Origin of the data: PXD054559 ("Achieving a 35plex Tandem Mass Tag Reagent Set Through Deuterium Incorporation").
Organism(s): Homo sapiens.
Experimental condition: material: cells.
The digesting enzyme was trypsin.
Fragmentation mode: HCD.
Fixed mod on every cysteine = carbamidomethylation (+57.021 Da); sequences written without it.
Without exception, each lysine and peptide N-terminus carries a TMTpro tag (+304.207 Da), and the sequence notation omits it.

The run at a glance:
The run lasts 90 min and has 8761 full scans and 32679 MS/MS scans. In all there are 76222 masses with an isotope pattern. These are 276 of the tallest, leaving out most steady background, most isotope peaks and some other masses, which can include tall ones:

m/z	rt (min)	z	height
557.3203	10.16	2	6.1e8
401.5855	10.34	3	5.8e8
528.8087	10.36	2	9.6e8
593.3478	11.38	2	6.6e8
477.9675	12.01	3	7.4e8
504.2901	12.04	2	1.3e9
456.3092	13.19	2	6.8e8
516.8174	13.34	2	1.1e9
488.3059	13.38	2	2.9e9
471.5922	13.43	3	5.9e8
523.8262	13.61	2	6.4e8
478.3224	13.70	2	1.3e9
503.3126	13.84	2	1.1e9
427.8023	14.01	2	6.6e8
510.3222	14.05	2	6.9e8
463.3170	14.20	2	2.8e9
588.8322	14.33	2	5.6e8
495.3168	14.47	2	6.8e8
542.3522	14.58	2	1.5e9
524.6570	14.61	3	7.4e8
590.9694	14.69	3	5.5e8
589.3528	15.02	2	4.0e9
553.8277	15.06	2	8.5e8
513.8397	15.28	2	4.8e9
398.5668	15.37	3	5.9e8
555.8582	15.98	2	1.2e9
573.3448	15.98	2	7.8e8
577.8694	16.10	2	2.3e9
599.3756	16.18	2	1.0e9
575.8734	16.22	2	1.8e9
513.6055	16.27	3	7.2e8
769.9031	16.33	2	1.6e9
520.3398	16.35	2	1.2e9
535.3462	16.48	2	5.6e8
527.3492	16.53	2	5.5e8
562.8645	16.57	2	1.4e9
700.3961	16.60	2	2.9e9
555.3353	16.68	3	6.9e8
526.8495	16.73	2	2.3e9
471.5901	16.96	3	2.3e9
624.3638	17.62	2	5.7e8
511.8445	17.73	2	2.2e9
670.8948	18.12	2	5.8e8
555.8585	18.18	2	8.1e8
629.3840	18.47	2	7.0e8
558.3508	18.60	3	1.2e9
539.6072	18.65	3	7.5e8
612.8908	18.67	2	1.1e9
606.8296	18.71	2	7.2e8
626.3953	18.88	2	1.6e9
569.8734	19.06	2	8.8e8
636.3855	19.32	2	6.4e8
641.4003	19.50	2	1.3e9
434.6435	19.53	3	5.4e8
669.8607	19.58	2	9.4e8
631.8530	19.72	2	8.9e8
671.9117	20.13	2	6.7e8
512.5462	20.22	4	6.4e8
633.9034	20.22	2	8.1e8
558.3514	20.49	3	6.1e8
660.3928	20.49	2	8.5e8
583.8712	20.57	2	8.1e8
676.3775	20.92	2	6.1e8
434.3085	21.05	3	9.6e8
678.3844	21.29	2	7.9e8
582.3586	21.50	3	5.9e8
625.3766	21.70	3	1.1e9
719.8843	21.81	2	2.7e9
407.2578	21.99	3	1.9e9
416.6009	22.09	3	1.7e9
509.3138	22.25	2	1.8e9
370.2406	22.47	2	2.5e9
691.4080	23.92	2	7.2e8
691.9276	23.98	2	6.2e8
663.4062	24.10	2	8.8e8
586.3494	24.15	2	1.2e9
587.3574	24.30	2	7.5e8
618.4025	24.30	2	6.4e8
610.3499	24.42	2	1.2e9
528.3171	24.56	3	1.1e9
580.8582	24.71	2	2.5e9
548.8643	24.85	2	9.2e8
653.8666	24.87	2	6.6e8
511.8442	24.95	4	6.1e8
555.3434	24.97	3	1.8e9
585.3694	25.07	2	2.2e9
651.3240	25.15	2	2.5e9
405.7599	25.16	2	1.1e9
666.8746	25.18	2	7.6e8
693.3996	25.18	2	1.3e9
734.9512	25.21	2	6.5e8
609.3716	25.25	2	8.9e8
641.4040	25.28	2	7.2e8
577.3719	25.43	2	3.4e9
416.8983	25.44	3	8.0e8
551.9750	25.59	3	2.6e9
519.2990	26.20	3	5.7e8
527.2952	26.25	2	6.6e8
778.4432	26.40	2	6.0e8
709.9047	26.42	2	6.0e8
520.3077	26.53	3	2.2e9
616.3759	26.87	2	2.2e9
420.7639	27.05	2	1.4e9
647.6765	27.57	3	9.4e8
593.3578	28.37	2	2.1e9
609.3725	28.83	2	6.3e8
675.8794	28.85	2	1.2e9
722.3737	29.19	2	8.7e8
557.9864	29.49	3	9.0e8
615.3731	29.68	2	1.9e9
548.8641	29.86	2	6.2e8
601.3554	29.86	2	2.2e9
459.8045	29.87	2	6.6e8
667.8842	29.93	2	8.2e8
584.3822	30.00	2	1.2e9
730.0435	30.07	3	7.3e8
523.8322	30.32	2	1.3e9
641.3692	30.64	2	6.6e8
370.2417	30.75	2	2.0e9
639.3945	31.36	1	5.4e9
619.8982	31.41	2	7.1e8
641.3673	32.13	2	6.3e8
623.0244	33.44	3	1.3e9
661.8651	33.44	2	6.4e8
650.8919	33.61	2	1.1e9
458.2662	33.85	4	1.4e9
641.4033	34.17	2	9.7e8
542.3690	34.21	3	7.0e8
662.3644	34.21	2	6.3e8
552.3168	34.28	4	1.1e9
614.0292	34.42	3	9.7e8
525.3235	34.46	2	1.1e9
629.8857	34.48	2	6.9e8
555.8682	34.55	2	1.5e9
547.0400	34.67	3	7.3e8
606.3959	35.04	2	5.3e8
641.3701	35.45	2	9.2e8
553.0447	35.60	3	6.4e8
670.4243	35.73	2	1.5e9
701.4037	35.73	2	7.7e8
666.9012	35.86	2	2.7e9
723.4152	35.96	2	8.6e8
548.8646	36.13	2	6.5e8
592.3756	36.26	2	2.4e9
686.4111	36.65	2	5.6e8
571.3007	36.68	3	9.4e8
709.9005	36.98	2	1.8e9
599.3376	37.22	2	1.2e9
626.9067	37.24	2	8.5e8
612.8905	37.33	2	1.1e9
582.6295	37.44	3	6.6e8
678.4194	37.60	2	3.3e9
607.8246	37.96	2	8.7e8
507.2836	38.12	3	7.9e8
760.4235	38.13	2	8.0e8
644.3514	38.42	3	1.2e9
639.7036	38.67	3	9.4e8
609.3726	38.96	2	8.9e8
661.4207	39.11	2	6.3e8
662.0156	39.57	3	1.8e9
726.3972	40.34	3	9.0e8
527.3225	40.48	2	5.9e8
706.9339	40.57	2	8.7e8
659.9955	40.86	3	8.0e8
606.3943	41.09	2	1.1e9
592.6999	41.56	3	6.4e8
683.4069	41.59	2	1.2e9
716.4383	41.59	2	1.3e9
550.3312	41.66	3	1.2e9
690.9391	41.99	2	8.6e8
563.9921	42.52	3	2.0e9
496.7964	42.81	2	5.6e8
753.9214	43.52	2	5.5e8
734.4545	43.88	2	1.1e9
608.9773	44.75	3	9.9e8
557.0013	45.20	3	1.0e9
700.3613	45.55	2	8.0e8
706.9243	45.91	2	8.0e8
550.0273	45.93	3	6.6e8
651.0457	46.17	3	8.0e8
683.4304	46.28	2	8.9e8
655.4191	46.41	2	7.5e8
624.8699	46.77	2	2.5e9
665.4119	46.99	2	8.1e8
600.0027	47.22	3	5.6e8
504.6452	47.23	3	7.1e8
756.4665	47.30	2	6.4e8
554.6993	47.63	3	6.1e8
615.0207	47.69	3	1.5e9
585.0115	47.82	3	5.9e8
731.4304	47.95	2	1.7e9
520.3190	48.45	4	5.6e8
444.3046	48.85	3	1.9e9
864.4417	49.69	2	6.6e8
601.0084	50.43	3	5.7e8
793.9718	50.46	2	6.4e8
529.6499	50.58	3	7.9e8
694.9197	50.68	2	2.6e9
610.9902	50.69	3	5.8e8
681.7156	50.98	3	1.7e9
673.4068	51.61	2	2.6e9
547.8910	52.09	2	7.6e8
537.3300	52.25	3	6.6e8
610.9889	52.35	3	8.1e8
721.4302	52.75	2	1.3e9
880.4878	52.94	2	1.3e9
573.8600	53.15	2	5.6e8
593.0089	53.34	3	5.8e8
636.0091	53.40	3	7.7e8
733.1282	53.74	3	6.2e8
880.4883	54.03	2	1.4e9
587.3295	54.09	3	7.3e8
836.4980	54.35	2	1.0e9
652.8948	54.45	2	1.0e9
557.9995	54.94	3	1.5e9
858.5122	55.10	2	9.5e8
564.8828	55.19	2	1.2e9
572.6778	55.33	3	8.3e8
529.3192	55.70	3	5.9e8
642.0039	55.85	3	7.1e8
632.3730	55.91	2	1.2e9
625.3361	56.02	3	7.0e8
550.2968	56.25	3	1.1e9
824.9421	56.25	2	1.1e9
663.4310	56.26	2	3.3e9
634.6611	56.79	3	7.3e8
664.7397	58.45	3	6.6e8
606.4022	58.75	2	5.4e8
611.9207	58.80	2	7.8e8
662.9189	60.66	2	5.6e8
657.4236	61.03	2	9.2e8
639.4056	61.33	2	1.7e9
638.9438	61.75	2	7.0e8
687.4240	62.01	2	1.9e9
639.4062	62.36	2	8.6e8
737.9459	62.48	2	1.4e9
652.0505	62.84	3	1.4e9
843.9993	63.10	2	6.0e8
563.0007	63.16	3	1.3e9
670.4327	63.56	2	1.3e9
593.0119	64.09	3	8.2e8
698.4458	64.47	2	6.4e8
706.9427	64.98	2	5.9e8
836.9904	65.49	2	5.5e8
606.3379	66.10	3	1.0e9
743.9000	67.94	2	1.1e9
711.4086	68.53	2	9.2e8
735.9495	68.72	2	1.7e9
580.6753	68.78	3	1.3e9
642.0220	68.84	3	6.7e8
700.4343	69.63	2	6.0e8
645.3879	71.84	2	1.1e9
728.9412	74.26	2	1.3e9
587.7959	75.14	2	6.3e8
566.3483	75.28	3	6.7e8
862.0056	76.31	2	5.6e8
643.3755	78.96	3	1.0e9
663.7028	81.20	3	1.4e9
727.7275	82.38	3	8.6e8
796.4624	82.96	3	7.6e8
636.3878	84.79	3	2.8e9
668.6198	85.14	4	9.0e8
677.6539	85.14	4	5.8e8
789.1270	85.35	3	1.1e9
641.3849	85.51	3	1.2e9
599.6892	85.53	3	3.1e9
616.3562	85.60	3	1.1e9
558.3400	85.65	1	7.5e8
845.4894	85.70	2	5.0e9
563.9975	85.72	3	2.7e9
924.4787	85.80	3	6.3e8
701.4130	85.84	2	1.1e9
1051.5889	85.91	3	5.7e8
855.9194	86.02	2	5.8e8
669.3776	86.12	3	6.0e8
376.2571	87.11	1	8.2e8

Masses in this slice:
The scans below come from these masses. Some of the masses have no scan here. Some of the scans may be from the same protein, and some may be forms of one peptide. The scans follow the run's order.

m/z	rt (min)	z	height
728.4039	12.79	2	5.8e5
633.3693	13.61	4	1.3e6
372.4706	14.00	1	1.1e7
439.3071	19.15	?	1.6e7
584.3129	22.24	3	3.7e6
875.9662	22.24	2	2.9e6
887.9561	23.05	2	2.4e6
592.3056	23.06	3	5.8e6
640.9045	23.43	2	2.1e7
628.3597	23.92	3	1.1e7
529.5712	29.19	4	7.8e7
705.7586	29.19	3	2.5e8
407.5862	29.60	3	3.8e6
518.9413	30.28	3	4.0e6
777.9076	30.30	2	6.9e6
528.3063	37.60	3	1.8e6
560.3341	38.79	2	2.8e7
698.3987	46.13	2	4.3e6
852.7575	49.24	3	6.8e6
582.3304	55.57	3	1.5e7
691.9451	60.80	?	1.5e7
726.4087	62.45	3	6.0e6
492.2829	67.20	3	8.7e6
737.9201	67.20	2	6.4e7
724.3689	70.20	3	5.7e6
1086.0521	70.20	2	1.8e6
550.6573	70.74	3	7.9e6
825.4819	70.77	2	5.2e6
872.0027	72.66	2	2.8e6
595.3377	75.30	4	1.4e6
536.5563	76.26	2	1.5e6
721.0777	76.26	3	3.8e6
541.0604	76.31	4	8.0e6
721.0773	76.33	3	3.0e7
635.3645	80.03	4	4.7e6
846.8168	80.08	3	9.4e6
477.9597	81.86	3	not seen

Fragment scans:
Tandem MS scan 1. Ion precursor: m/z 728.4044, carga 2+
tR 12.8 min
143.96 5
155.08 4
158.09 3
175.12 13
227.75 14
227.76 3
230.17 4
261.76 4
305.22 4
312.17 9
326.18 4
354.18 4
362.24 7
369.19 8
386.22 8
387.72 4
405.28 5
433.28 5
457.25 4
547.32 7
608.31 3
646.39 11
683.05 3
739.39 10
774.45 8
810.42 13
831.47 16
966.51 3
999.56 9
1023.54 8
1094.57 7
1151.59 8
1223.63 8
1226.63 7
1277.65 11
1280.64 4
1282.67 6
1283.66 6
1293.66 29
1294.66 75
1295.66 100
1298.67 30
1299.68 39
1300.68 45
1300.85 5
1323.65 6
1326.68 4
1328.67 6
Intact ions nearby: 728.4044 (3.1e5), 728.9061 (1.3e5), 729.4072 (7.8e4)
Suggested sequence: GAGGVAGGPAAGPGR [99%]
Protein: Mitoferrin-2 (SLC25A28, Q96A46)
Peaks accounted for: y1-NH3 (158.09); y1 (175.12); whole tag (305.22); y3-NH3 (312.17); b1 (362.24); y4-NH3 (369.19); y4 (386.22); a2 (405.28); b2 (433.28); y5 (457.25); b4 (547.32); y7-NH3 (608.31); b5 (646.39); y9 (739.39); b7 (774.45); y10 (810.42); b8 (831.47); y12 (966.51); b10 (999.56); y13 (1023.54); y14 (1094.57)

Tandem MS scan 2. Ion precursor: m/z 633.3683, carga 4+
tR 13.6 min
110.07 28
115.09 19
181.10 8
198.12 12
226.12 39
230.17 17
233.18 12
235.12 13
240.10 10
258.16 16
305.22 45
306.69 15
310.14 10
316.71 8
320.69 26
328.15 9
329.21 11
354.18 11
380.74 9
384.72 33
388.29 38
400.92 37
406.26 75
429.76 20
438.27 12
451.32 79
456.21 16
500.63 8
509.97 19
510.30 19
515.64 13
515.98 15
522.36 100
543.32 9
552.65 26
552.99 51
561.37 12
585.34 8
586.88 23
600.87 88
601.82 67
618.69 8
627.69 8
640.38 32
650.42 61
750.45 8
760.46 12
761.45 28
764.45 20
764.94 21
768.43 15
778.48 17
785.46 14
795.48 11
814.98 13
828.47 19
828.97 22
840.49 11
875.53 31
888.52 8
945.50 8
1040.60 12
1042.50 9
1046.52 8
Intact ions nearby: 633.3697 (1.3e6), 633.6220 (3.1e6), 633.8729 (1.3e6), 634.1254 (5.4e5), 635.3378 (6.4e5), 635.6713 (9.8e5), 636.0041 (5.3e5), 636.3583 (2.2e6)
Suggested sequence: TPHQKPTEQPQQAK [99%]
Protein: NFX1-type zinc finger-containing protein 1 (ZNFX1, Q9P2E3)
Peaks accounted for: imm. H (110.07); QP-CO internal (198.12); QP internal (226.12); PH internal (235.12); whole tag (305.22); PTE-H2O internal (310.14); b3^2 (320.69); PTE internal (328.15); QPQ internal (354.18); b4^2 (384.72); b5^3 (400.92); b1 (406.26); y5-NH3^2 (429.76); y5^2 (438.27); y1 (451.32); PTEQ internal (456.21); b8^3 (509.97); b8^3 isotope (510.30); y2 (522.36); b9^3 (552.65); b9^3 isotope (552.99); QK internal (561.37); b5^2 (600.87); b11^3 (627.69); b3 (640.38); y3 (650.42); KPTE internal (760.46); y4-NH3 (761.45); b8^2 (764.45); b8^2 isotope (764.94); b4 (768.43); y4 (778.48); PHQK internal (795.48); b9^2 (828.47); b9^2 isotope (828.97); y5 (875.53)

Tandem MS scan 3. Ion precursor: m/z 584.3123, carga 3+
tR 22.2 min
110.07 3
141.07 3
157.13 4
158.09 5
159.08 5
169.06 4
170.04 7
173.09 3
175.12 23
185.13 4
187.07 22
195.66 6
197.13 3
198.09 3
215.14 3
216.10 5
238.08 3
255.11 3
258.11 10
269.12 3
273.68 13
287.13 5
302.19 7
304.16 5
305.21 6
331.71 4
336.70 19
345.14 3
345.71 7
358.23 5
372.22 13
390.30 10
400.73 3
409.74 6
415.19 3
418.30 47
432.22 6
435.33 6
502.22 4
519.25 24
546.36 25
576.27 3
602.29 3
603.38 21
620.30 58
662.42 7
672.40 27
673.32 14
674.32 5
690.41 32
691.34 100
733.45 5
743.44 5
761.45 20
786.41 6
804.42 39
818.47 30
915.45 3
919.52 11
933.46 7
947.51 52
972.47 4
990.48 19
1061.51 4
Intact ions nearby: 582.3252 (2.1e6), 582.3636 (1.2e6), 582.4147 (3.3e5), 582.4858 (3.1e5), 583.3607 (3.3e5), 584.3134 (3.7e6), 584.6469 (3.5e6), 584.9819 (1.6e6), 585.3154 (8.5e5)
Suggested sequence: IQGSAGEIATSQER [99%]
Protein: NFX1-type zinc finger-containing protein 1 (ZNFX1, Q9P2E3)
Peaks accounted for: SA-H2O internal (141.07); IA-CO internal (157.13); y1-NH3 (158.09); SA internal (159.08); GE-H2O internal (169.06); AT internal (173.09); y1 (175.12); IA internal (185.13); GE internal (187.07); SQ-H2O internal (198.09); SQ internal (216.10); QE internal (258.11); y2-NH3 (287.13); y2 (304.16); whole tag (305.21); SQE internal (345.14); a1 (390.30); y3-NH3 (415.19); b1 (418.30); y3 (432.22); y4-NH3 (502.22); y4 (519.25); b2 (546.36); y5-H2O (602.29); b3 (603.38); y5 (620.30); a4 (662.42); b4-H2O (672.40); y6-H2O (673.32); b4 (690.41); y6 (691.34); a5 (733.45); b5-H2O (743.44); b5 (761.45); y7-H2O (786.41); y7 (804.42); b6 (818.47); y8-H2O (915.45); a7 (919.52); y8 (933.46); b7 (947.51); y9-H2O (972.47); y9 (990.48); y10 (1061.51)

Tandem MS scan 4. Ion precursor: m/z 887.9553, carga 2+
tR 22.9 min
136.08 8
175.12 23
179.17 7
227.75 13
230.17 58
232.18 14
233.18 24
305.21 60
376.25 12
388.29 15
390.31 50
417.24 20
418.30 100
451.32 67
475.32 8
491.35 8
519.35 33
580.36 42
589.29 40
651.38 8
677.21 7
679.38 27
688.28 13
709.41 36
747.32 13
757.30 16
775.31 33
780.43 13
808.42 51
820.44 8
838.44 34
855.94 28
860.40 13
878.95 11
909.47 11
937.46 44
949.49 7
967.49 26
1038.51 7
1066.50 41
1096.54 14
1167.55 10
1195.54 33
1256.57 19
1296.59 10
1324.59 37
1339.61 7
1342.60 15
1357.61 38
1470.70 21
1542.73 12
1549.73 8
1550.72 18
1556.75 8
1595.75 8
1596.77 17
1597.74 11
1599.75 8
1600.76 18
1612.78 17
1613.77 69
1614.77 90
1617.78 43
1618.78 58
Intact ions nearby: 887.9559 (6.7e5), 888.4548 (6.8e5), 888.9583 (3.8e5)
Suggested sequence: LTCEEEEEK [99%]
Protein: SWI/SNF-related matrix-associated actin-dependent regulator of chromatin subfamily A member 4 (SMARCA4, P51532) (or a close relative)
Peaks accounted for: whole tag (305.21); a1 (390.31); b1 (418.30); y1 (451.32); a2 (491.35); b2 (519.35); y2 (580.36); a3 (651.38); b3 (679.38); y3 (709.41); a4 (780.43); b4 (808.42); y4-H2O (820.44); y4 (838.44); prec-H2O^2 (878.95); a5 (909.47); b5 (937.46); y5-H2O (949.49); y5 (967.49); a6 (1038.51); b6 (1066.50); y6 (1096.54); a7 (1167.55); b7 (1195.54); y7 (1256.57); a8 (1296.59); b8 (1324.59); y8-H2O (1339.61); y8 (1357.61)

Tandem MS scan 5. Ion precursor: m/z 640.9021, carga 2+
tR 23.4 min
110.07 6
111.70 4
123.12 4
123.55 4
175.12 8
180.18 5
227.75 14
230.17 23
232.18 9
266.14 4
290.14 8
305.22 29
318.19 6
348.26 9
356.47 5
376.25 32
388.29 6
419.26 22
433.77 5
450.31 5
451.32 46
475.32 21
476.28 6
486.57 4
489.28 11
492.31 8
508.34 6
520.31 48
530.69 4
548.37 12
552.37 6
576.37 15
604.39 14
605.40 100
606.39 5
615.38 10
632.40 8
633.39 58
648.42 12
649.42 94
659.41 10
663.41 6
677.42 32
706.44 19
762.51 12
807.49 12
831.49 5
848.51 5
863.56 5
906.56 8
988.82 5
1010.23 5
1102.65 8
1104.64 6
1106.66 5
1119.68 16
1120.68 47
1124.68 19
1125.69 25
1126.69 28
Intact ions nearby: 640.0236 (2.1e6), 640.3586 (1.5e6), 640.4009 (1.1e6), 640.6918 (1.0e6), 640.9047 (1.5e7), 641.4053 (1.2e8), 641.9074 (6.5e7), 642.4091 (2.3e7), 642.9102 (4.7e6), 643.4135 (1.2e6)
Suggested sequence: unassigned

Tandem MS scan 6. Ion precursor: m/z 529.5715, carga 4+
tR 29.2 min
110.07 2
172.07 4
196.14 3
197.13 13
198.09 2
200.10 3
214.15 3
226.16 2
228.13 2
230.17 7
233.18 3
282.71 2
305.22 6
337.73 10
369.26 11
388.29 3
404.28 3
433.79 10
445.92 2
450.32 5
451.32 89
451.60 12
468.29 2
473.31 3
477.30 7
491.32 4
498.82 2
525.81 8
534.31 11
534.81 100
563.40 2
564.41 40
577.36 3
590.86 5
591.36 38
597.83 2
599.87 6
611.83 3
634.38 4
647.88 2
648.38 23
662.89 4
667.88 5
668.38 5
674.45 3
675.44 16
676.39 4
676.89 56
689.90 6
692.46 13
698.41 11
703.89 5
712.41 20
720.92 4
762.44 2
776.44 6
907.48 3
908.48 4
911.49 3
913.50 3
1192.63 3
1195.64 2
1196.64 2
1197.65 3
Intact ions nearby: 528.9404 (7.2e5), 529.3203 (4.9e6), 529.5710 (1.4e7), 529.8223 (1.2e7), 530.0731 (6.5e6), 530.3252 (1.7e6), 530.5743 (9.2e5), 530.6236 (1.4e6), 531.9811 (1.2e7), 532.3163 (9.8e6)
Suggested sequence: KESDLNGAQIK [99%]
Protein: Lamin-B1 (LMNB1, P20700)
Peaks accounted for: NG internal (172.07); AQ internal (200.10); y1^2 (226.16); LN internal (228.13); y2^2 (282.71); whole tag (305.22); b1^2 (369.26); b2^2 (433.79); y1 (451.32); b3-H2O^2 (468.29); b3^2 (477.30); b4-H2O^2 (525.81); b4^2 (534.81); y2 (564.41); b5^2 (591.36); b6^2 (648.38); b7-H2O^2 (667.88); b7-NH3^2 (668.38); y3-H2O (674.45); y3-NH3 (675.44); b7^2 (676.89); y3 (692.46); b8-NH3^2 (703.89); b8^2 (712.41); b9^2 (776.44)

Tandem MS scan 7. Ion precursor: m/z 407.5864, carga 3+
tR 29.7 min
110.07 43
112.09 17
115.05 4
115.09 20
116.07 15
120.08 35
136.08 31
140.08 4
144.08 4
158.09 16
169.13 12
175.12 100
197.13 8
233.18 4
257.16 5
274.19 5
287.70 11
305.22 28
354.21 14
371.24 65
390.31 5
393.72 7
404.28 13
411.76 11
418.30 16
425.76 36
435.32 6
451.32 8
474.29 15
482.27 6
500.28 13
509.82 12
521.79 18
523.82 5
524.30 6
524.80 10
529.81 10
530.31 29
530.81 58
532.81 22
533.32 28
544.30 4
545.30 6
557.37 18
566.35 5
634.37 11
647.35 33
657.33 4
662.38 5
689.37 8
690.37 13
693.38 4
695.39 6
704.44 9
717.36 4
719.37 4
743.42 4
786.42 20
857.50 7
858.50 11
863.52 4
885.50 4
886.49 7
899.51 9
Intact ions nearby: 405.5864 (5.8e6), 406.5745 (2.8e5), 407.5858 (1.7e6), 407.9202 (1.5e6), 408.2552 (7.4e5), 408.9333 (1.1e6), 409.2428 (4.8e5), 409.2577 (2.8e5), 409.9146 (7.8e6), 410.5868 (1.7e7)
Suggested sequence: LRFEPVR [99%]
Protein: Delta(24)-sterol reductase (DHCR24, Q15392)
Peaks accounted for: imm. R-NH3 (112.09); imm. F (120.08); y1-NH3 (158.09); PV-CO internal (169.13); y1 (175.12); PV internal (197.13); y2-NH3 (257.16); y2 (274.19); b2^2 (287.70); whole tag (305.22); y3-NH3 (354.21); y3 (371.24); a1 (390.31); y6-NH3^2 (393.72); b1 (418.30); b4^2 (425.76); b5^2 (474.29); y4-H2O (482.27); y4 (500.28); b6^2 (523.82); b2-NH3 (557.37); y5 (647.35); b3-NH3 (704.44); y6-NH3 (786.42)

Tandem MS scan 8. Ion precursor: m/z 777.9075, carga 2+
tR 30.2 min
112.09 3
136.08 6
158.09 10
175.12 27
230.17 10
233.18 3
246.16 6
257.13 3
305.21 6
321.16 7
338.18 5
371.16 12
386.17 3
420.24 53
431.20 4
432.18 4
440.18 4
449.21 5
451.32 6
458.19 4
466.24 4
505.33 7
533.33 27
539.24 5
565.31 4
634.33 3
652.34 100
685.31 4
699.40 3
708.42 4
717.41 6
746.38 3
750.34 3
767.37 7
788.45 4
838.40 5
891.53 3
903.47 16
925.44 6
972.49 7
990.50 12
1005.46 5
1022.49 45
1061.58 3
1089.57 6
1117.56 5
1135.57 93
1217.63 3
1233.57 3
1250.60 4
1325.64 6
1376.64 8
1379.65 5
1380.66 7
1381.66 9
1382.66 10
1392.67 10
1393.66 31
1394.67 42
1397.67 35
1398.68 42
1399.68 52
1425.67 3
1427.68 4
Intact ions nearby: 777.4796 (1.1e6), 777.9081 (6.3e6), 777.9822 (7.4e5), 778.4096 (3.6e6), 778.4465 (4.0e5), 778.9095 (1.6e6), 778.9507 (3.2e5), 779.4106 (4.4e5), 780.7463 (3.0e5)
Suggested sequence: DLPSADSVQYR [99%]
Protein: Nuclear pore complex protein Nup205 (NUP205, Q92621)
Peaks accounted for: imm. R-NH3 (112.09); imm. Y (136.08); y1-NH3 (158.09); y1 (175.12); whole tag (305.21); y2-NH3 (321.16); y2 (338.18); PSAD internal (371.16); b1 (420.24); y3-NH3 (449.21); PSADS internal (458.19); y3 (466.24); a2 (505.33); b2 (533.33); y4 (565.31); y5-H2O (634.33); y5 (652.34); b4-H2O (699.40); b4 (717.41); y6-NH3 (750.34); y6 (767.37); b5 (788.45); y7 (838.40); b6 (903.47); y8 (925.44); b7-H2O (972.49); b7 (990.50); y9-NH3 (1005.46); y9 (1022.49); a8 (1061.58); b8 (1089.57); y10-H2O (1117.56); y10 (1135.57); b9 (1217.63)

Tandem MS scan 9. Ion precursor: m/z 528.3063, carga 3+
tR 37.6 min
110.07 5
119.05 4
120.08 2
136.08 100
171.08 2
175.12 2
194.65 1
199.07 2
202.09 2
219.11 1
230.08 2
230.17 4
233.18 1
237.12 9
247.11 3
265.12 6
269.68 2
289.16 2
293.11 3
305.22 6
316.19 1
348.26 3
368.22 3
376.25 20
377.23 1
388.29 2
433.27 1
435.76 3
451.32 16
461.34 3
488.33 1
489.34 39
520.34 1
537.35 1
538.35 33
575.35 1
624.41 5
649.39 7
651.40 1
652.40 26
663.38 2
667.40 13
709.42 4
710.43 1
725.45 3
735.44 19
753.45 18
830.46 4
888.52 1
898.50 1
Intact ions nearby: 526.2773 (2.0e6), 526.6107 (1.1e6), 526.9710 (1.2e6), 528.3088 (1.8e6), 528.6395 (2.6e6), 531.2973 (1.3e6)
Suggested sequence: ALYTYESK [99%]
Protein: Nuclear pore complex protein Nup205 (NUP205, Q92621)
Peaks accounted for: imm. Y (136.08); YT-CO internal (237.12); YT-H2O internal (247.11); YT internal (265.12); y2^2 (269.68); YE internal (293.11); whole tag (305.22); a1 (348.26); b1 (376.25); y1 (451.32); a2 (461.34); b2 (489.34); y2-H2O (520.34); y2 (538.35); a3 (624.41); y3-H2O (649.39); b3 (652.40); y3 (667.40); a4 (725.45); b4-H2O (735.44); b4 (753.45); y4 (830.46); b5-H2O (898.50)

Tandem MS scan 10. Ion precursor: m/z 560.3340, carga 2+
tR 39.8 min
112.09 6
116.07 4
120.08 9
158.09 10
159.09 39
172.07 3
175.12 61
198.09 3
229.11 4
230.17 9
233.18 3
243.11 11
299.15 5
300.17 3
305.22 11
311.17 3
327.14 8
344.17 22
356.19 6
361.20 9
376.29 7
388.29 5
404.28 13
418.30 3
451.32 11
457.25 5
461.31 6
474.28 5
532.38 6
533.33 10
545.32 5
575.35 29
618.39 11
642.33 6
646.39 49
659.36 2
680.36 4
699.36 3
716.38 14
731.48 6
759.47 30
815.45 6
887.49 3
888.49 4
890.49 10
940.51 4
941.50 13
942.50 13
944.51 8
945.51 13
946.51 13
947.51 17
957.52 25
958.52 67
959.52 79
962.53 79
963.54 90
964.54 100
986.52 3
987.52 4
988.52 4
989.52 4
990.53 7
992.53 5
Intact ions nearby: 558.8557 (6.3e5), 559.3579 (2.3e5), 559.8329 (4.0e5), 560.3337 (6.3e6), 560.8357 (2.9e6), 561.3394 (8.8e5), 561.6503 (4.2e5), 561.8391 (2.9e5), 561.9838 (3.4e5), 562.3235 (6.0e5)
Suggested sequence: VGNALWR [99%]
Protein: Nuclear pore complex protein Nup205 (NUP205, Q92621)
Peaks accounted for: imm. R-NH3 (112.09); y1-NH3 (158.09); imm. W (159.09); y1 (175.12); GNA internal (243.11); whole tag (305.22); y2-NH3 (344.17); GNAL internal (356.19); y2 (361.20); a1 (376.29); b1 (404.28); y3-NH3 (457.25); b2 (461.31); y3 (474.28); y4 (545.32); b3 (575.35); a4 (618.39); y5-NH3 (642.33); b4 (646.39); y5 (659.36); y6-NH3 (699.36); y6 (716.38); a5 (731.48); b5 (759.47)

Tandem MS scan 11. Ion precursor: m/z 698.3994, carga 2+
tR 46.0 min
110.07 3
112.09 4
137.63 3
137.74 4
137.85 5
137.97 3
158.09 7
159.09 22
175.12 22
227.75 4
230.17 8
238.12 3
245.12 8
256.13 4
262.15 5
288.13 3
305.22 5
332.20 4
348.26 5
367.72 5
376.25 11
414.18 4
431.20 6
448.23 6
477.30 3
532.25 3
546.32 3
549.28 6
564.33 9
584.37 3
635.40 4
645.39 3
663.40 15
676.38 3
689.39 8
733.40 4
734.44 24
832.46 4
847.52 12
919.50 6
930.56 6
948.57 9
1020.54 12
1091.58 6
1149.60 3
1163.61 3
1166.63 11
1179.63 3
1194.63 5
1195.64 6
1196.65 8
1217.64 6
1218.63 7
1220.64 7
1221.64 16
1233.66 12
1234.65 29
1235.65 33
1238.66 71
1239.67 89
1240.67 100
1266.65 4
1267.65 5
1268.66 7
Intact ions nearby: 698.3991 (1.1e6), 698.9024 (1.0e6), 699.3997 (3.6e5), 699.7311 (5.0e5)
Suggested sequence: ATSVALTWSR [99%]
Protein: Contactin-1 (CNTN1, Q12860)
Peaks accounted for: imm. R-NH3 (112.09); y1-NH3 (158.09); imm. W (159.09); y1 (175.12); y2-NH3 (245.12); y2 (262.15); whole tag (305.22); a1 (348.26); b1 (376.25); y3-NH3 (431.20); y3 (448.23); b2 (477.30); y4-NH3 (532.25); b3-H2O (546.32); y4 (549.28); b3 (564.33); a4 (635.40); b4-H2O (645.39); b4 (663.40); prec-H2O^2 (689.39); y6 (733.40); b5 (734.44); y7 (832.46); b6 (847.52); y8 (919.50); b7-H2O (930.56); b7 (948.57); y9 (1020.54)

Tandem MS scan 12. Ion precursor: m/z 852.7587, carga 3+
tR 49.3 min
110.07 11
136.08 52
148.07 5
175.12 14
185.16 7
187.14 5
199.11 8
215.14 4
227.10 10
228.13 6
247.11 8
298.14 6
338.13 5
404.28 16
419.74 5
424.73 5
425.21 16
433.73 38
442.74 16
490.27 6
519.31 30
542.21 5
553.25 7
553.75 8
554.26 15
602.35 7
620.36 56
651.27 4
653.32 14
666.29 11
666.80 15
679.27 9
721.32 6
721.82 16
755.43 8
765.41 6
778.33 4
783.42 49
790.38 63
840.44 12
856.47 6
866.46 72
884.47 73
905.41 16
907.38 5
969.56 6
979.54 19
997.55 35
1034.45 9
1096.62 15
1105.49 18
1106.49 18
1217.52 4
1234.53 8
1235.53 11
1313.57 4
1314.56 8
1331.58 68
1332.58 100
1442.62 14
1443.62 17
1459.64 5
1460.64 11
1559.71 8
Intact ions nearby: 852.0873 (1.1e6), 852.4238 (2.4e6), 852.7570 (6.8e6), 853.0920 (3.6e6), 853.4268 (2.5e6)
Suggested sequence: VDTYTLVQPEAEDHVESYR at M+1 [99%]
Protein: NFX1-type zinc finger-containing protein 1 (ZNFX1, Q9P2E3)
Peaks accounted for: imm. H (110.07); imm. Y (136.08); y1 (175.12); TL-CO internal (187.14); PE-CO internal (199.11); TL internal (215.14); PE internal (227.10); VQ internal (228.13); PEA internal (298.14); b1 (404.28); y3 (425.21); b2 (519.31); PEAED internal (542.21); y9^2 (553.25); y9^2 isotope (553.75); y4 (554.26); b3-H2O (602.35); b3 (620.36); y5 (653.32); y11^2 (666.29); y11^2 isotope (666.80); PEAEDH internal (679.27); y12-H2O^2 (721.32); y12-NH3^2 (721.82); a4 (755.43); b4-H2O (765.41); b4 (783.42); y6 (790.38); a5 (856.47); b5-H2O (866.46); b5 (884.47); y7 (905.41); a6 (969.56); b6-H2O (979.54); b6 (997.55); y8 (1034.45); b7 (1096.62); y9 (1105.49); y9 isotope (1106.49); y10 (1234.53); y10 isotope (1235.53); y11-H2O (1313.57); y11-NH3 (1314.56); y11 (1331.58); y11 isotope (1332.58); y12-NH3 (1442.62); y12-NH3 isotope (1443.62); y12 (1459.64); y12 isotope (1460.64)

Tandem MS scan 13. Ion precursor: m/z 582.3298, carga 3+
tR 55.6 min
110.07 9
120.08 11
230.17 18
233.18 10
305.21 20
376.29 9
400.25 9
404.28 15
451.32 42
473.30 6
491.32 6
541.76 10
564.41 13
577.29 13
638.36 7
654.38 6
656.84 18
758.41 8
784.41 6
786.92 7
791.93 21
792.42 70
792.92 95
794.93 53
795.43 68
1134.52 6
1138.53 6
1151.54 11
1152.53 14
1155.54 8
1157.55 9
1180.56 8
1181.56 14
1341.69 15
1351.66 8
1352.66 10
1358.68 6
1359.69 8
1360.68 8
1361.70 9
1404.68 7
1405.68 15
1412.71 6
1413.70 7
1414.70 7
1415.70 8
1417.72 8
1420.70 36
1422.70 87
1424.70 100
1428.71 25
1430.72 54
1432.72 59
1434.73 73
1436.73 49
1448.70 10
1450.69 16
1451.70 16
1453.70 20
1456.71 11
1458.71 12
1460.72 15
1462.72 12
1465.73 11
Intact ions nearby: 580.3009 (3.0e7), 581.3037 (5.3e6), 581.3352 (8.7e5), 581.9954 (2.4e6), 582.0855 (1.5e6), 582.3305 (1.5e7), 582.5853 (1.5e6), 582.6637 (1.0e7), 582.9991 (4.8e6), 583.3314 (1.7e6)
Suggested sequence: VSYYENVIK with a sodium ion in place of a proton (+21.982 Da); the site is not settled [40%]; alternatively something else [60%]
Protein: Tyrosine--tRNA ligase, cytoplasmic (YARS1, P54577), if the peptide is right
Peaks accounted for: whole tag (305.21); a1 (376.29); b1 (404.28); y1 (451.32); b2-H2O (473.30); b2 (491.32); y2 (564.41); b3 (654.38); y8 (1341.69)

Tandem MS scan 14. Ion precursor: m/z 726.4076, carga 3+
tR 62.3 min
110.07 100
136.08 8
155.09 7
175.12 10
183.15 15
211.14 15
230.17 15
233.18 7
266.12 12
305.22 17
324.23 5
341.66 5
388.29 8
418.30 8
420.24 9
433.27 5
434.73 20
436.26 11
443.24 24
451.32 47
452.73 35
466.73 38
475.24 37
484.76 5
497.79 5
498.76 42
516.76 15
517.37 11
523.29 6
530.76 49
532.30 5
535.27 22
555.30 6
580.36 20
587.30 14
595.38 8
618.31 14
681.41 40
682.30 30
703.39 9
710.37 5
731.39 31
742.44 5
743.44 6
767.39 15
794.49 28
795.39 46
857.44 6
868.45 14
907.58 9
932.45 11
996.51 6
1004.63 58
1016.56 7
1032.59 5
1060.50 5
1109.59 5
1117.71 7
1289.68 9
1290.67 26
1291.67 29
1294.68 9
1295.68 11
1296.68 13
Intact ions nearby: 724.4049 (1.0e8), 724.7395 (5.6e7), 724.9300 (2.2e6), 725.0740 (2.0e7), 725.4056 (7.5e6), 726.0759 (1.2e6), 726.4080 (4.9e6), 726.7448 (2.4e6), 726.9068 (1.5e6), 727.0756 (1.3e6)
Suggested sequence: DDM(ox)IHQLPLLTEK [99%]
Protein: Nuclear pore complex protein Nup205 (NUP205, Q92621)
Peaks accounted for: imm. H (110.07); LP-CO internal (183.15); LP internal (211.14); HQ internal (266.12); whole tag (305.22); LPL internal (324.23); b1 (420.24); y1 (451.32); b5^2 (466.73); b6^2 (530.76); b2 (535.27); y2 (580.36); b7^2 (587.30); b3-CH4SO (618.31); y3 (681.41); b3 (682.30); b4-CH4SO (731.39); a4 (767.39); y4 (794.49); b4 (795.39); b5-CH4SO (868.45); y5 (907.58); b5 (932.45); b6-CH4SO (996.51); y6 (1004.63); b6 (1060.50); b7-CH4SO (1109.59); y7 (1117.71)

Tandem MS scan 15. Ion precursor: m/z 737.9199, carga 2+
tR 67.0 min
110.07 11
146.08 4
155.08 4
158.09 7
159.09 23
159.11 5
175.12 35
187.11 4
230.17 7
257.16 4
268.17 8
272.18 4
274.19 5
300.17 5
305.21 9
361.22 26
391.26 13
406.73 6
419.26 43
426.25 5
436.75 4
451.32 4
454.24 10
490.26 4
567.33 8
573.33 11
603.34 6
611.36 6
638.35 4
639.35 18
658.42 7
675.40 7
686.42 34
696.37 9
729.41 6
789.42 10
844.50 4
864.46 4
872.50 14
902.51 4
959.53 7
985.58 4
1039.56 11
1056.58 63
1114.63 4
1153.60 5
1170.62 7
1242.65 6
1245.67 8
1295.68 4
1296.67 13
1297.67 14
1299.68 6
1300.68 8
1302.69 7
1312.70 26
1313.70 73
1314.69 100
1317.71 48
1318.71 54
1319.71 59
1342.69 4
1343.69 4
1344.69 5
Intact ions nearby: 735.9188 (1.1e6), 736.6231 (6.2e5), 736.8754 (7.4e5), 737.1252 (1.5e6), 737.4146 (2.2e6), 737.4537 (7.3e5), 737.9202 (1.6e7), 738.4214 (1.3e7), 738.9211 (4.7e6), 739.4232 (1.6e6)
Suggested sequence: NPGLWLESVR [99%]
Protein: Pre-mRNA-processing factor 6 (PRPF6, O94906)
Peaks accounted for: y1-NH3 (158.09); imm. W (159.09); y1 (175.12); y2-NH3 (257.16); PGL internal (268.17); y2 (274.19); whole tag (305.21); y3 (361.22); a1 (391.26); b1 (419.26); PGLW internal (454.24); y4 (490.26); PGLWL internal (567.33); b3 (573.33); y5 (603.34); a4 (658.42); b4 (686.42); PGLWLE internal (696.37); prec-NH3^2 (729.41); y6 (789.42); a5 (844.50); b5 (872.50); y7 (902.51); y8 (959.53); b6 (985.58); y9-NH3 (1039.56); y9 (1056.58); b7 (1114.63)

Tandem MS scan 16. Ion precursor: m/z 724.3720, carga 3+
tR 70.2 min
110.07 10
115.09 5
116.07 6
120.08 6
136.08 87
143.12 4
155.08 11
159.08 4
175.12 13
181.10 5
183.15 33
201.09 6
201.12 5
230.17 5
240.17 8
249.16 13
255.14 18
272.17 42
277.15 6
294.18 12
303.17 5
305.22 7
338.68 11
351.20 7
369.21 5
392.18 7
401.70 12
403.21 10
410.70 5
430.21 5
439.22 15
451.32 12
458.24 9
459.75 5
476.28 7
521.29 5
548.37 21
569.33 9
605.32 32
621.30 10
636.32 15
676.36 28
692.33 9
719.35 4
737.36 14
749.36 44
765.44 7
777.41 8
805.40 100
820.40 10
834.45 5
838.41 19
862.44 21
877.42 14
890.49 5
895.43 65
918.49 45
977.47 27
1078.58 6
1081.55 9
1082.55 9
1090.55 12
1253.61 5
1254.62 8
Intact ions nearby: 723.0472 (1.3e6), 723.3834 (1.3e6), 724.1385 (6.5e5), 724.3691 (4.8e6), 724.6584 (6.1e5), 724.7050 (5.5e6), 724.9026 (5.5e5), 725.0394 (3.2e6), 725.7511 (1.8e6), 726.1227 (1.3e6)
Suggested sequence: GNEAELYIDIGAYGEPR [99%]
Protein: Delta(24)-sterol reductase (DHCR24, Q15392)
Peaks accounted for: imm. Y (136.08); y1 (175.12); EA internal (201.09); LY-CO internal (249.16); y2-NH3 (255.14); y2 (272.17); LY internal (277.15); whole tag (305.22); YID internal (392.18); y4 (458.24); b2 (476.28); b3 (605.32); y5 (621.30); b4 (676.36); y6 (692.33); y7 (749.36); a5 (777.41); b5 (805.40); y8 (862.44); a6 (890.49); b6 (918.49); y9 (977.47); b7 (1081.55); b7 isotope (1082.55); y10 (1090.55); y11 (1253.61)

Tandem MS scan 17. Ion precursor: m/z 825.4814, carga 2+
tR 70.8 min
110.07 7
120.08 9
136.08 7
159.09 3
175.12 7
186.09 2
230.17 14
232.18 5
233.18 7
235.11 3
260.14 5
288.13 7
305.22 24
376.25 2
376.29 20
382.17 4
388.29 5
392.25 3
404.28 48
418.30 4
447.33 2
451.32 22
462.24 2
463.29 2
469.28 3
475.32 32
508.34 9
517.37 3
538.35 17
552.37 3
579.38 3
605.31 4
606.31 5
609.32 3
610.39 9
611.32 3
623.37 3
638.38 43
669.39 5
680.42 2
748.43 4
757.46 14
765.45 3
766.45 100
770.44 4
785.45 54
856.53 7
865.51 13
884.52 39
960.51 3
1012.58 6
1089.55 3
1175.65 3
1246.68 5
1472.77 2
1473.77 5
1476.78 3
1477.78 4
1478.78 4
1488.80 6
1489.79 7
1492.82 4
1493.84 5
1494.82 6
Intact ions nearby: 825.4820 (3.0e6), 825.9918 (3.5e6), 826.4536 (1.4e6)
Suggested sequence: VAYFVPMSK [99%]
Protein: Tyrosine--tRNA ligase, cytoplasmic (YARS1, P54577)
Peaks accounted for: imm. F (120.08); imm. Y (136.08); AY internal (235.11); whole tag (305.22); a1 (376.29); AYF internal (382.17); b1 (404.28); a2 (447.33); y1 (451.32); b2 (475.32); y2 (538.35); a3 (610.39); b3 (638.38); y3 (669.39); y4-H2O (748.43); a4 (757.46); y4 (766.45); b4 (785.45); a5 (856.53); y5 (865.51); b5 (884.52); y6 (1012.58); y7 (1175.65); y8 (1246.68)

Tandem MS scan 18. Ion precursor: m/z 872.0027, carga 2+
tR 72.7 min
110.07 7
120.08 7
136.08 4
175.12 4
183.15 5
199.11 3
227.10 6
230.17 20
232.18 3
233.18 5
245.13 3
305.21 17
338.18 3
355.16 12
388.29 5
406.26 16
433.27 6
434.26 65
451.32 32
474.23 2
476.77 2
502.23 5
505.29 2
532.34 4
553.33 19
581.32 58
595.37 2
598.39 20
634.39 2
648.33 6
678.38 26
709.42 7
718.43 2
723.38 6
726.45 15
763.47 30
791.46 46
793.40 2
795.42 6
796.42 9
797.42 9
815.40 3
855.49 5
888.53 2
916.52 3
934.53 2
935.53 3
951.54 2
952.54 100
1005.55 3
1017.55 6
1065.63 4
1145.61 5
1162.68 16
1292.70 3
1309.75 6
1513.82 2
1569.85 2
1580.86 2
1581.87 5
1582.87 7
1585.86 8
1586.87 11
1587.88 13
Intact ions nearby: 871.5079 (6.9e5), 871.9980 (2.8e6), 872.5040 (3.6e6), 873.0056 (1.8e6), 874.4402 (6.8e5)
Suggested sequence: EFPIPEQFK [99%]
Protein: Adenylyl cyclase-associated protein 2 (CAP2, P40123)
Peaks accounted for: imm. F (120.08); PE-CO internal (199.11); PE internal (227.10); FP internal (245.13); whole tag (305.21); PEQ internal (355.16); a1 (406.26); b1 (434.26); y1 (451.32); y5^2 (476.77); PEQF internal (502.23); a2 (553.33); b2 (581.32); y2 (598.39); b3 (678.38); y3-NH3 (709.42); y3 (726.45); a4 (763.47); b4 (791.46); y4 (855.49); y5-H2O (934.53); y5 (952.54); b6 (1017.55); y6 (1065.63); b7 (1145.61); y7 (1162.68); y8 (1309.75)

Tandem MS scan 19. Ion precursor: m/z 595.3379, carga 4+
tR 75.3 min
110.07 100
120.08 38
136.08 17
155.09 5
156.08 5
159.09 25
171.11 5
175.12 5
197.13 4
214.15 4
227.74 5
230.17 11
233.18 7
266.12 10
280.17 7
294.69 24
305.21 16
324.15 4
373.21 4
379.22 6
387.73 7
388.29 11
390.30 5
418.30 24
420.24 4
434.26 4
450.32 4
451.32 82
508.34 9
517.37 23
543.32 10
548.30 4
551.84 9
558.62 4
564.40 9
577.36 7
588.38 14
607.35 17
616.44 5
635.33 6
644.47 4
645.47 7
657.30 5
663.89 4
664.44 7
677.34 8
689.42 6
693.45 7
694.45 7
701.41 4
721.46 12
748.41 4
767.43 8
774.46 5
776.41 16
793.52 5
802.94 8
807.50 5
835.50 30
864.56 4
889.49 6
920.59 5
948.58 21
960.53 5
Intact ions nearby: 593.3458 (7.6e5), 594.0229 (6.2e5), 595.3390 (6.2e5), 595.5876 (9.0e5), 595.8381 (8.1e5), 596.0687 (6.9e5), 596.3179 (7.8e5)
Suggested sequence: IVFGNIHQIYDWHK [99%]
Protein: Kalirin (KALRN, O60229)
Peaks accounted for: imm. H (110.07); imm. F (120.08); imm. Y (136.08); imm. W (159.09); HQ internal (266.12); y2^2 (294.69); whole tag (305.21); y3-NH3^2 (379.22); y3^2 (387.73); a1 (390.30); b1 (418.30); y1 (451.32); b2 (517.37); b7^2 (543.32); y2 (588.38); b8^2 (607.35); b9^2 (663.89); b4 (721.46); y3 (774.46); b11^2 (802.94); a5 (807.50); b5 (835.50); y4 (889.49); a6 (920.59); b6 (948.58)

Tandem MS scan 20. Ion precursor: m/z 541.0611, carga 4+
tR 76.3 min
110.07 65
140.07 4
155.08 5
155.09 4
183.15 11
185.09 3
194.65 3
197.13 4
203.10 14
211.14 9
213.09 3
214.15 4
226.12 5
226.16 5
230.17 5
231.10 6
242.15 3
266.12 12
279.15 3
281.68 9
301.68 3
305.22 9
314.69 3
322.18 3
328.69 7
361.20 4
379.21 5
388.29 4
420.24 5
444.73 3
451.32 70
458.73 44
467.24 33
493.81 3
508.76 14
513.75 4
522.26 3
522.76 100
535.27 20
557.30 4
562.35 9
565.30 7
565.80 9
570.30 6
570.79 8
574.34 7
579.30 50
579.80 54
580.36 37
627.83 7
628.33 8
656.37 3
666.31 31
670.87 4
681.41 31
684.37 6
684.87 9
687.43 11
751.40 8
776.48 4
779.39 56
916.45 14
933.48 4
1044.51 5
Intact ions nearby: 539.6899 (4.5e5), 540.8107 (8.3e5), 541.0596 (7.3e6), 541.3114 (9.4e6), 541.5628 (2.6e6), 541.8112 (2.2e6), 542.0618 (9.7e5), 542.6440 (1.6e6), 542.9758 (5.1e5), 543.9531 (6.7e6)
Compared with scan 14, the neutral mass is about 15.99 Da lighter. The peaks in common include scan 14's b1, b2, y1, y2 and y3. Moved by the same mass, divided by the ion's charge: scan 14's b3 to 666.31, b4 to 779.39, b5 to 916.45, b5^2 to 458.73, b6 to 1044.51.
Suggested sequence: DDMIHQLPLLTEK [99%]
Protein: Nuclear pore complex protein Nup205 (NUP205, Q92621)
Peaks accounted for: imm. H (110.07); LP-CO internal (183.15); TE-CO internal (203.10); LP internal (211.14); TE-H2O internal (213.09); QL-CO internal (214.15); y1^2 (226.16); TE internal (231.10); QL internal (242.15); HQ internal (266.12); y2-H2O^2 (281.68); whole tag (305.22); IHQ internal (379.21); b1 (420.24); y1 (451.32); b5^2 (458.73); y6-H2O^2 (493.81); b6-H2O^2 (513.75); b6^2 (522.76); b2 (535.27); y2-H2O (562.35); b7-H2O^2 (570.30); b7-H2O^2 isotope (570.79); b7^2 (579.30); b7^2 isotope (579.80); y2 (580.36); b8^2 (627.83); b8^2 isotope (628.33); b3 (666.31); y3 (681.41); b9^2 (684.37); b9^2 isotope (684.87); a4 (751.40); y4-H2O (776.48); b4 (779.39); b5 (916.45); b6 (1044.51)

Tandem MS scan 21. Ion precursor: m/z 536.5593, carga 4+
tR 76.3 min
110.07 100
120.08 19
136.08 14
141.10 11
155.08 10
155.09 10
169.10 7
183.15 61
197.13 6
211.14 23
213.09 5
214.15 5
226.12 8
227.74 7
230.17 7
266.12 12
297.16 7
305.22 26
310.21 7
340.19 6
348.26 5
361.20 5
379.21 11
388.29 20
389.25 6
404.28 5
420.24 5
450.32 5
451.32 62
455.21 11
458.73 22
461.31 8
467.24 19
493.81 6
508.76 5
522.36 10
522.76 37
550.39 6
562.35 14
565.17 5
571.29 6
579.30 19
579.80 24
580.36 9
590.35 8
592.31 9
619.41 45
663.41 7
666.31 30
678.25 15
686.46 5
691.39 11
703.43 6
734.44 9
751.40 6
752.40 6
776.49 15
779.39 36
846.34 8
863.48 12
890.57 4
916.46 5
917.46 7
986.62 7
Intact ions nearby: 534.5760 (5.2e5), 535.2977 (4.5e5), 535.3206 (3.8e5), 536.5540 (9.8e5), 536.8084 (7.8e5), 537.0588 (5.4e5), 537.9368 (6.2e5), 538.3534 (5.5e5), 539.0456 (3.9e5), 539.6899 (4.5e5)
Against scan 20, the neutral mass is about 18.01 Da lighter. Shared peaks include scan 20's b3, b4, b5, b5^2, b6^2, b7^2, y1 and y2.
Suggested sequence: DDMIHQLPLLT(-h2o)EK [80%]; alternatively DDMIHQLPLLTE(-h2o)K [5%]
Protein: Nuclear pore complex protein Nup205 (NUP205, Q92621)
Fragments explained for the leading candidate: imm. H (110.07); LP-CO internal (183.15); LT(-h2o) internal (197.13); LP internal (211.14); T(-h2o)E internal (213.09); HQ internal (266.12); whole tag (305.22); IHQ internal (379.21); b1 (420.24); y1 (451.32); b5^2 (458.73); y6^2 (493.81); b6^2 (522.76); y2-H2O (562.35); b7^2 (579.30); b7^2 isotope (579.80); y2 (580.36); b3 (666.31); a4 (751.40); y4 (776.49); b4 (779.39); b5 (916.46); y6 (986.62)

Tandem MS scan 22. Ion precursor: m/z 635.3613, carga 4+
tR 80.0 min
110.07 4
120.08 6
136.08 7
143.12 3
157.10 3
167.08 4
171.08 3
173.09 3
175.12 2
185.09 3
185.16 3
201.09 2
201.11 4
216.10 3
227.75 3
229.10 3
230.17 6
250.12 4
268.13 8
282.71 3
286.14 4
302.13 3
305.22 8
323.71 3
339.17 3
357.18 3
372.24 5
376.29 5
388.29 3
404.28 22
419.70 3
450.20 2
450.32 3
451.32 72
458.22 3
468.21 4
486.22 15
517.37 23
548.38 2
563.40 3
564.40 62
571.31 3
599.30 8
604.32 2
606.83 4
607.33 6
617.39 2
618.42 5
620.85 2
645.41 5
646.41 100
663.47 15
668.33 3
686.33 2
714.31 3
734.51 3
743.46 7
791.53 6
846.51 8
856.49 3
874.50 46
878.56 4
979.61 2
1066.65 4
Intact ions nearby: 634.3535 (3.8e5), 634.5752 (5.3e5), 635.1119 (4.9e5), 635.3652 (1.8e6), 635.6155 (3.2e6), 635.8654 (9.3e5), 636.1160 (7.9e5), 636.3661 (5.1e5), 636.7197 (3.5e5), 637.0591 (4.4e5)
Suggested sequence: VLEPMPSTAEISTSGAVLK [99%]
Protein: Contactin-1 (CNTN1, Q12860)
Peaks accounted for: PS-CO internal (157.10); PS-H2O internal (167.08); TA internal (173.09); PS internal (185.09); AE internal (201.09); PM-CO internal (201.11); SGA internal (216.10); PM internal (229.10); PST-H2O internal (268.13); y2^2 (282.71); PST internal (286.14); TAE internal (302.13); whole tag (305.22); PSTA internal (357.18); a1 (376.29); b1 (404.28); y1 (451.32); PSTAE internal (486.22); b2 (517.37); y2 (564.40); PSTAEI internal (599.30); a3 (618.42); b3 (646.41); y3 (663.47); y4 (734.51); b4 (743.46); y5 (791.53); a5 (846.51); b5-H2O (856.49); b5 (874.50); y6 (878.56); y7 (979.61); y8 (1066.65)

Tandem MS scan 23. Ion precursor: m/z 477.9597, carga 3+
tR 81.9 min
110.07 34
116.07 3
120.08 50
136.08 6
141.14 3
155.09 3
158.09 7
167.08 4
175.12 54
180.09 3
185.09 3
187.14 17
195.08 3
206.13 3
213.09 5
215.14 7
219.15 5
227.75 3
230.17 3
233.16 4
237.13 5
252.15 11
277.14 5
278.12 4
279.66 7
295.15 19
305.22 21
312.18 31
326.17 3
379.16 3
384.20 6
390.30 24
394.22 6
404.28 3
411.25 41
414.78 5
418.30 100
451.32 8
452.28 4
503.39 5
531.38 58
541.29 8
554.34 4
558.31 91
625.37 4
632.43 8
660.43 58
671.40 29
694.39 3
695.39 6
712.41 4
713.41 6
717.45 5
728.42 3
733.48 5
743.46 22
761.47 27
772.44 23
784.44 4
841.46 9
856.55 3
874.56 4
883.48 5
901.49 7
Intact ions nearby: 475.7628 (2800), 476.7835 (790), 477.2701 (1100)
Suggested sequence: LLETLFVHR [99%]
Protein: Very-long-chain enoyl-CoA reductase (TECR, Q9NZ01)
Peaks accounted for: imm. H (110.07); imm. F (120.08); y1-NH3 (158.09); y1 (175.12); TL-CO internal (187.14); y3^2 (206.13); TL internal (215.14); VH internal (237.13); y4^2 (279.66); y2-NH3 (295.15); whole tag (305.22); y2 (312.18); FVH internal (384.20); a1 (390.30); y3-NH3 (394.22); y3 (411.25); b1 (418.30); a2 (503.39); b2 (531.38); y4-NH3 (541.29); y4 (558.31); a3 (632.43); b3 (660.43); y5 (671.40); a4 (733.48); b4-H2O (743.46); b4 (761.47); y6 (772.44); b5-H2O (856.55); b5 (874.56); y7-H2O (883.48); y7 (901.49)

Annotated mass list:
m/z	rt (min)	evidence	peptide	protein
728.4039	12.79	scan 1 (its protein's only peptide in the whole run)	GAGGVAGGPAAGPGR	SLC25A28 (rests on one peptide)
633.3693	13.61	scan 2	TPHQKPTEQPQQAK	ZNFX1
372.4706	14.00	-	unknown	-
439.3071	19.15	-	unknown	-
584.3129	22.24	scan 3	IQGSAGEIATSQER	ZNFX1
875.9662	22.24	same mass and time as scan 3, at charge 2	IQGSAGEIATSQER	ZNFX1
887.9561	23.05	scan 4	LTCEEEEEK	SMARCA4 (or a close relative)
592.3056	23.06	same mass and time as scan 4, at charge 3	LTCEEEEEK	SMARCA4 (or a close relative)
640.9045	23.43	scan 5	unknown	-
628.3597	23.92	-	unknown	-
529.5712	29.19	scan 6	KESDLNGAQIK	LMNB1
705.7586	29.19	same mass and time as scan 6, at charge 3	KESDLNGAQIK	LMNB1
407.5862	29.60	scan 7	LRFEPVR	DHCR24
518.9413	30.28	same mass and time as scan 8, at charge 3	DLPSADSVQYR	NUP205
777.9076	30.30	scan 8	DLPSADSVQYR	NUP205
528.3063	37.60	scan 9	ALYTYESK	NUP205
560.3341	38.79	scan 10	VGNALWR	NUP205
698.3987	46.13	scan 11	ATSVALTWSR	CNTN1
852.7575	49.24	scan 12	VDTYTLVQPEAEDHVESYR at M+1	ZNFX1
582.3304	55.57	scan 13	VSYYENVIK and a sodium ion in place of a proton (+21.982 Da), position not fixed by the fragments (only a guess)	YARS1, if the peptide is right
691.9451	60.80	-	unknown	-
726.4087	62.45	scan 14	DDM(ox)IHQLPLLTEK	NUP205
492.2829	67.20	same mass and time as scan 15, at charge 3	NPGLWLESVR	PRPF6
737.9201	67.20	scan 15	NPGLWLESVR	PRPF6
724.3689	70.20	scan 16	GNEAELYIDIGAYGEPR	DHCR24
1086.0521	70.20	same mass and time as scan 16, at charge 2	GNEAELYIDIGAYGEPR	DHCR24
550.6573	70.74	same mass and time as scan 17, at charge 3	VAYFVPMSK	YARS1
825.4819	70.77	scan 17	VAYFVPMSK	YARS1
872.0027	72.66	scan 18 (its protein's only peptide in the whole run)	EFPIPEQFK	CAP2 (rests on one peptide)
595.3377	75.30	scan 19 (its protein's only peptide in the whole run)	IVFGNIHQIYDWHK	KALRN (rests on one peptide)
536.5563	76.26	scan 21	DDMIHQLPLLT(-h2o)EK (site uncertain)	NUP205
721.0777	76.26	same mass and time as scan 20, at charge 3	DDMIHQLPLLTEK	NUP205
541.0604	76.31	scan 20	DDMIHQLPLLTEK	NUP205
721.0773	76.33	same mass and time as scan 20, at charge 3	DDMIHQLPLLTEK	NUP205
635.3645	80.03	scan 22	VLEPMPSTAEISTSGAVLK	CNTN1
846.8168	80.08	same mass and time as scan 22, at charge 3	VLEPMPSTAEISTSGAVLK	CNTN1
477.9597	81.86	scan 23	LLETLFVHR	TECR

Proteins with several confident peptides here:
- Scans 2, 3 and 12: 3 peptides of NFX1-type zinc finger-containing protein 1 (ZNFX1, Q9P2E3). These scans cover residues 129-142, 316-334 and 1650-1663 of its 1918 residues.
- Scans 7 and 16: 2 peptides of Delta(24)-sterol reductase (DHCR24, Q15392). These scans cover residues 240-246 and 428-444 of its 516 residues.
- Scans 8, 9, 10, 14, 20 and 21: 4 peptides of Nuclear pore complex protein Nup205 (NUP205, Q92621). These scans cover residues 24-30, 292-304, 572-582 and 1549-1556 of its 2012 residues.
- Scans 11 and 22: 2 peptides of Contactin-1 (CNTN1, Q12860). These scans cover residues 278-296 and 617-626 of its 1018 residues.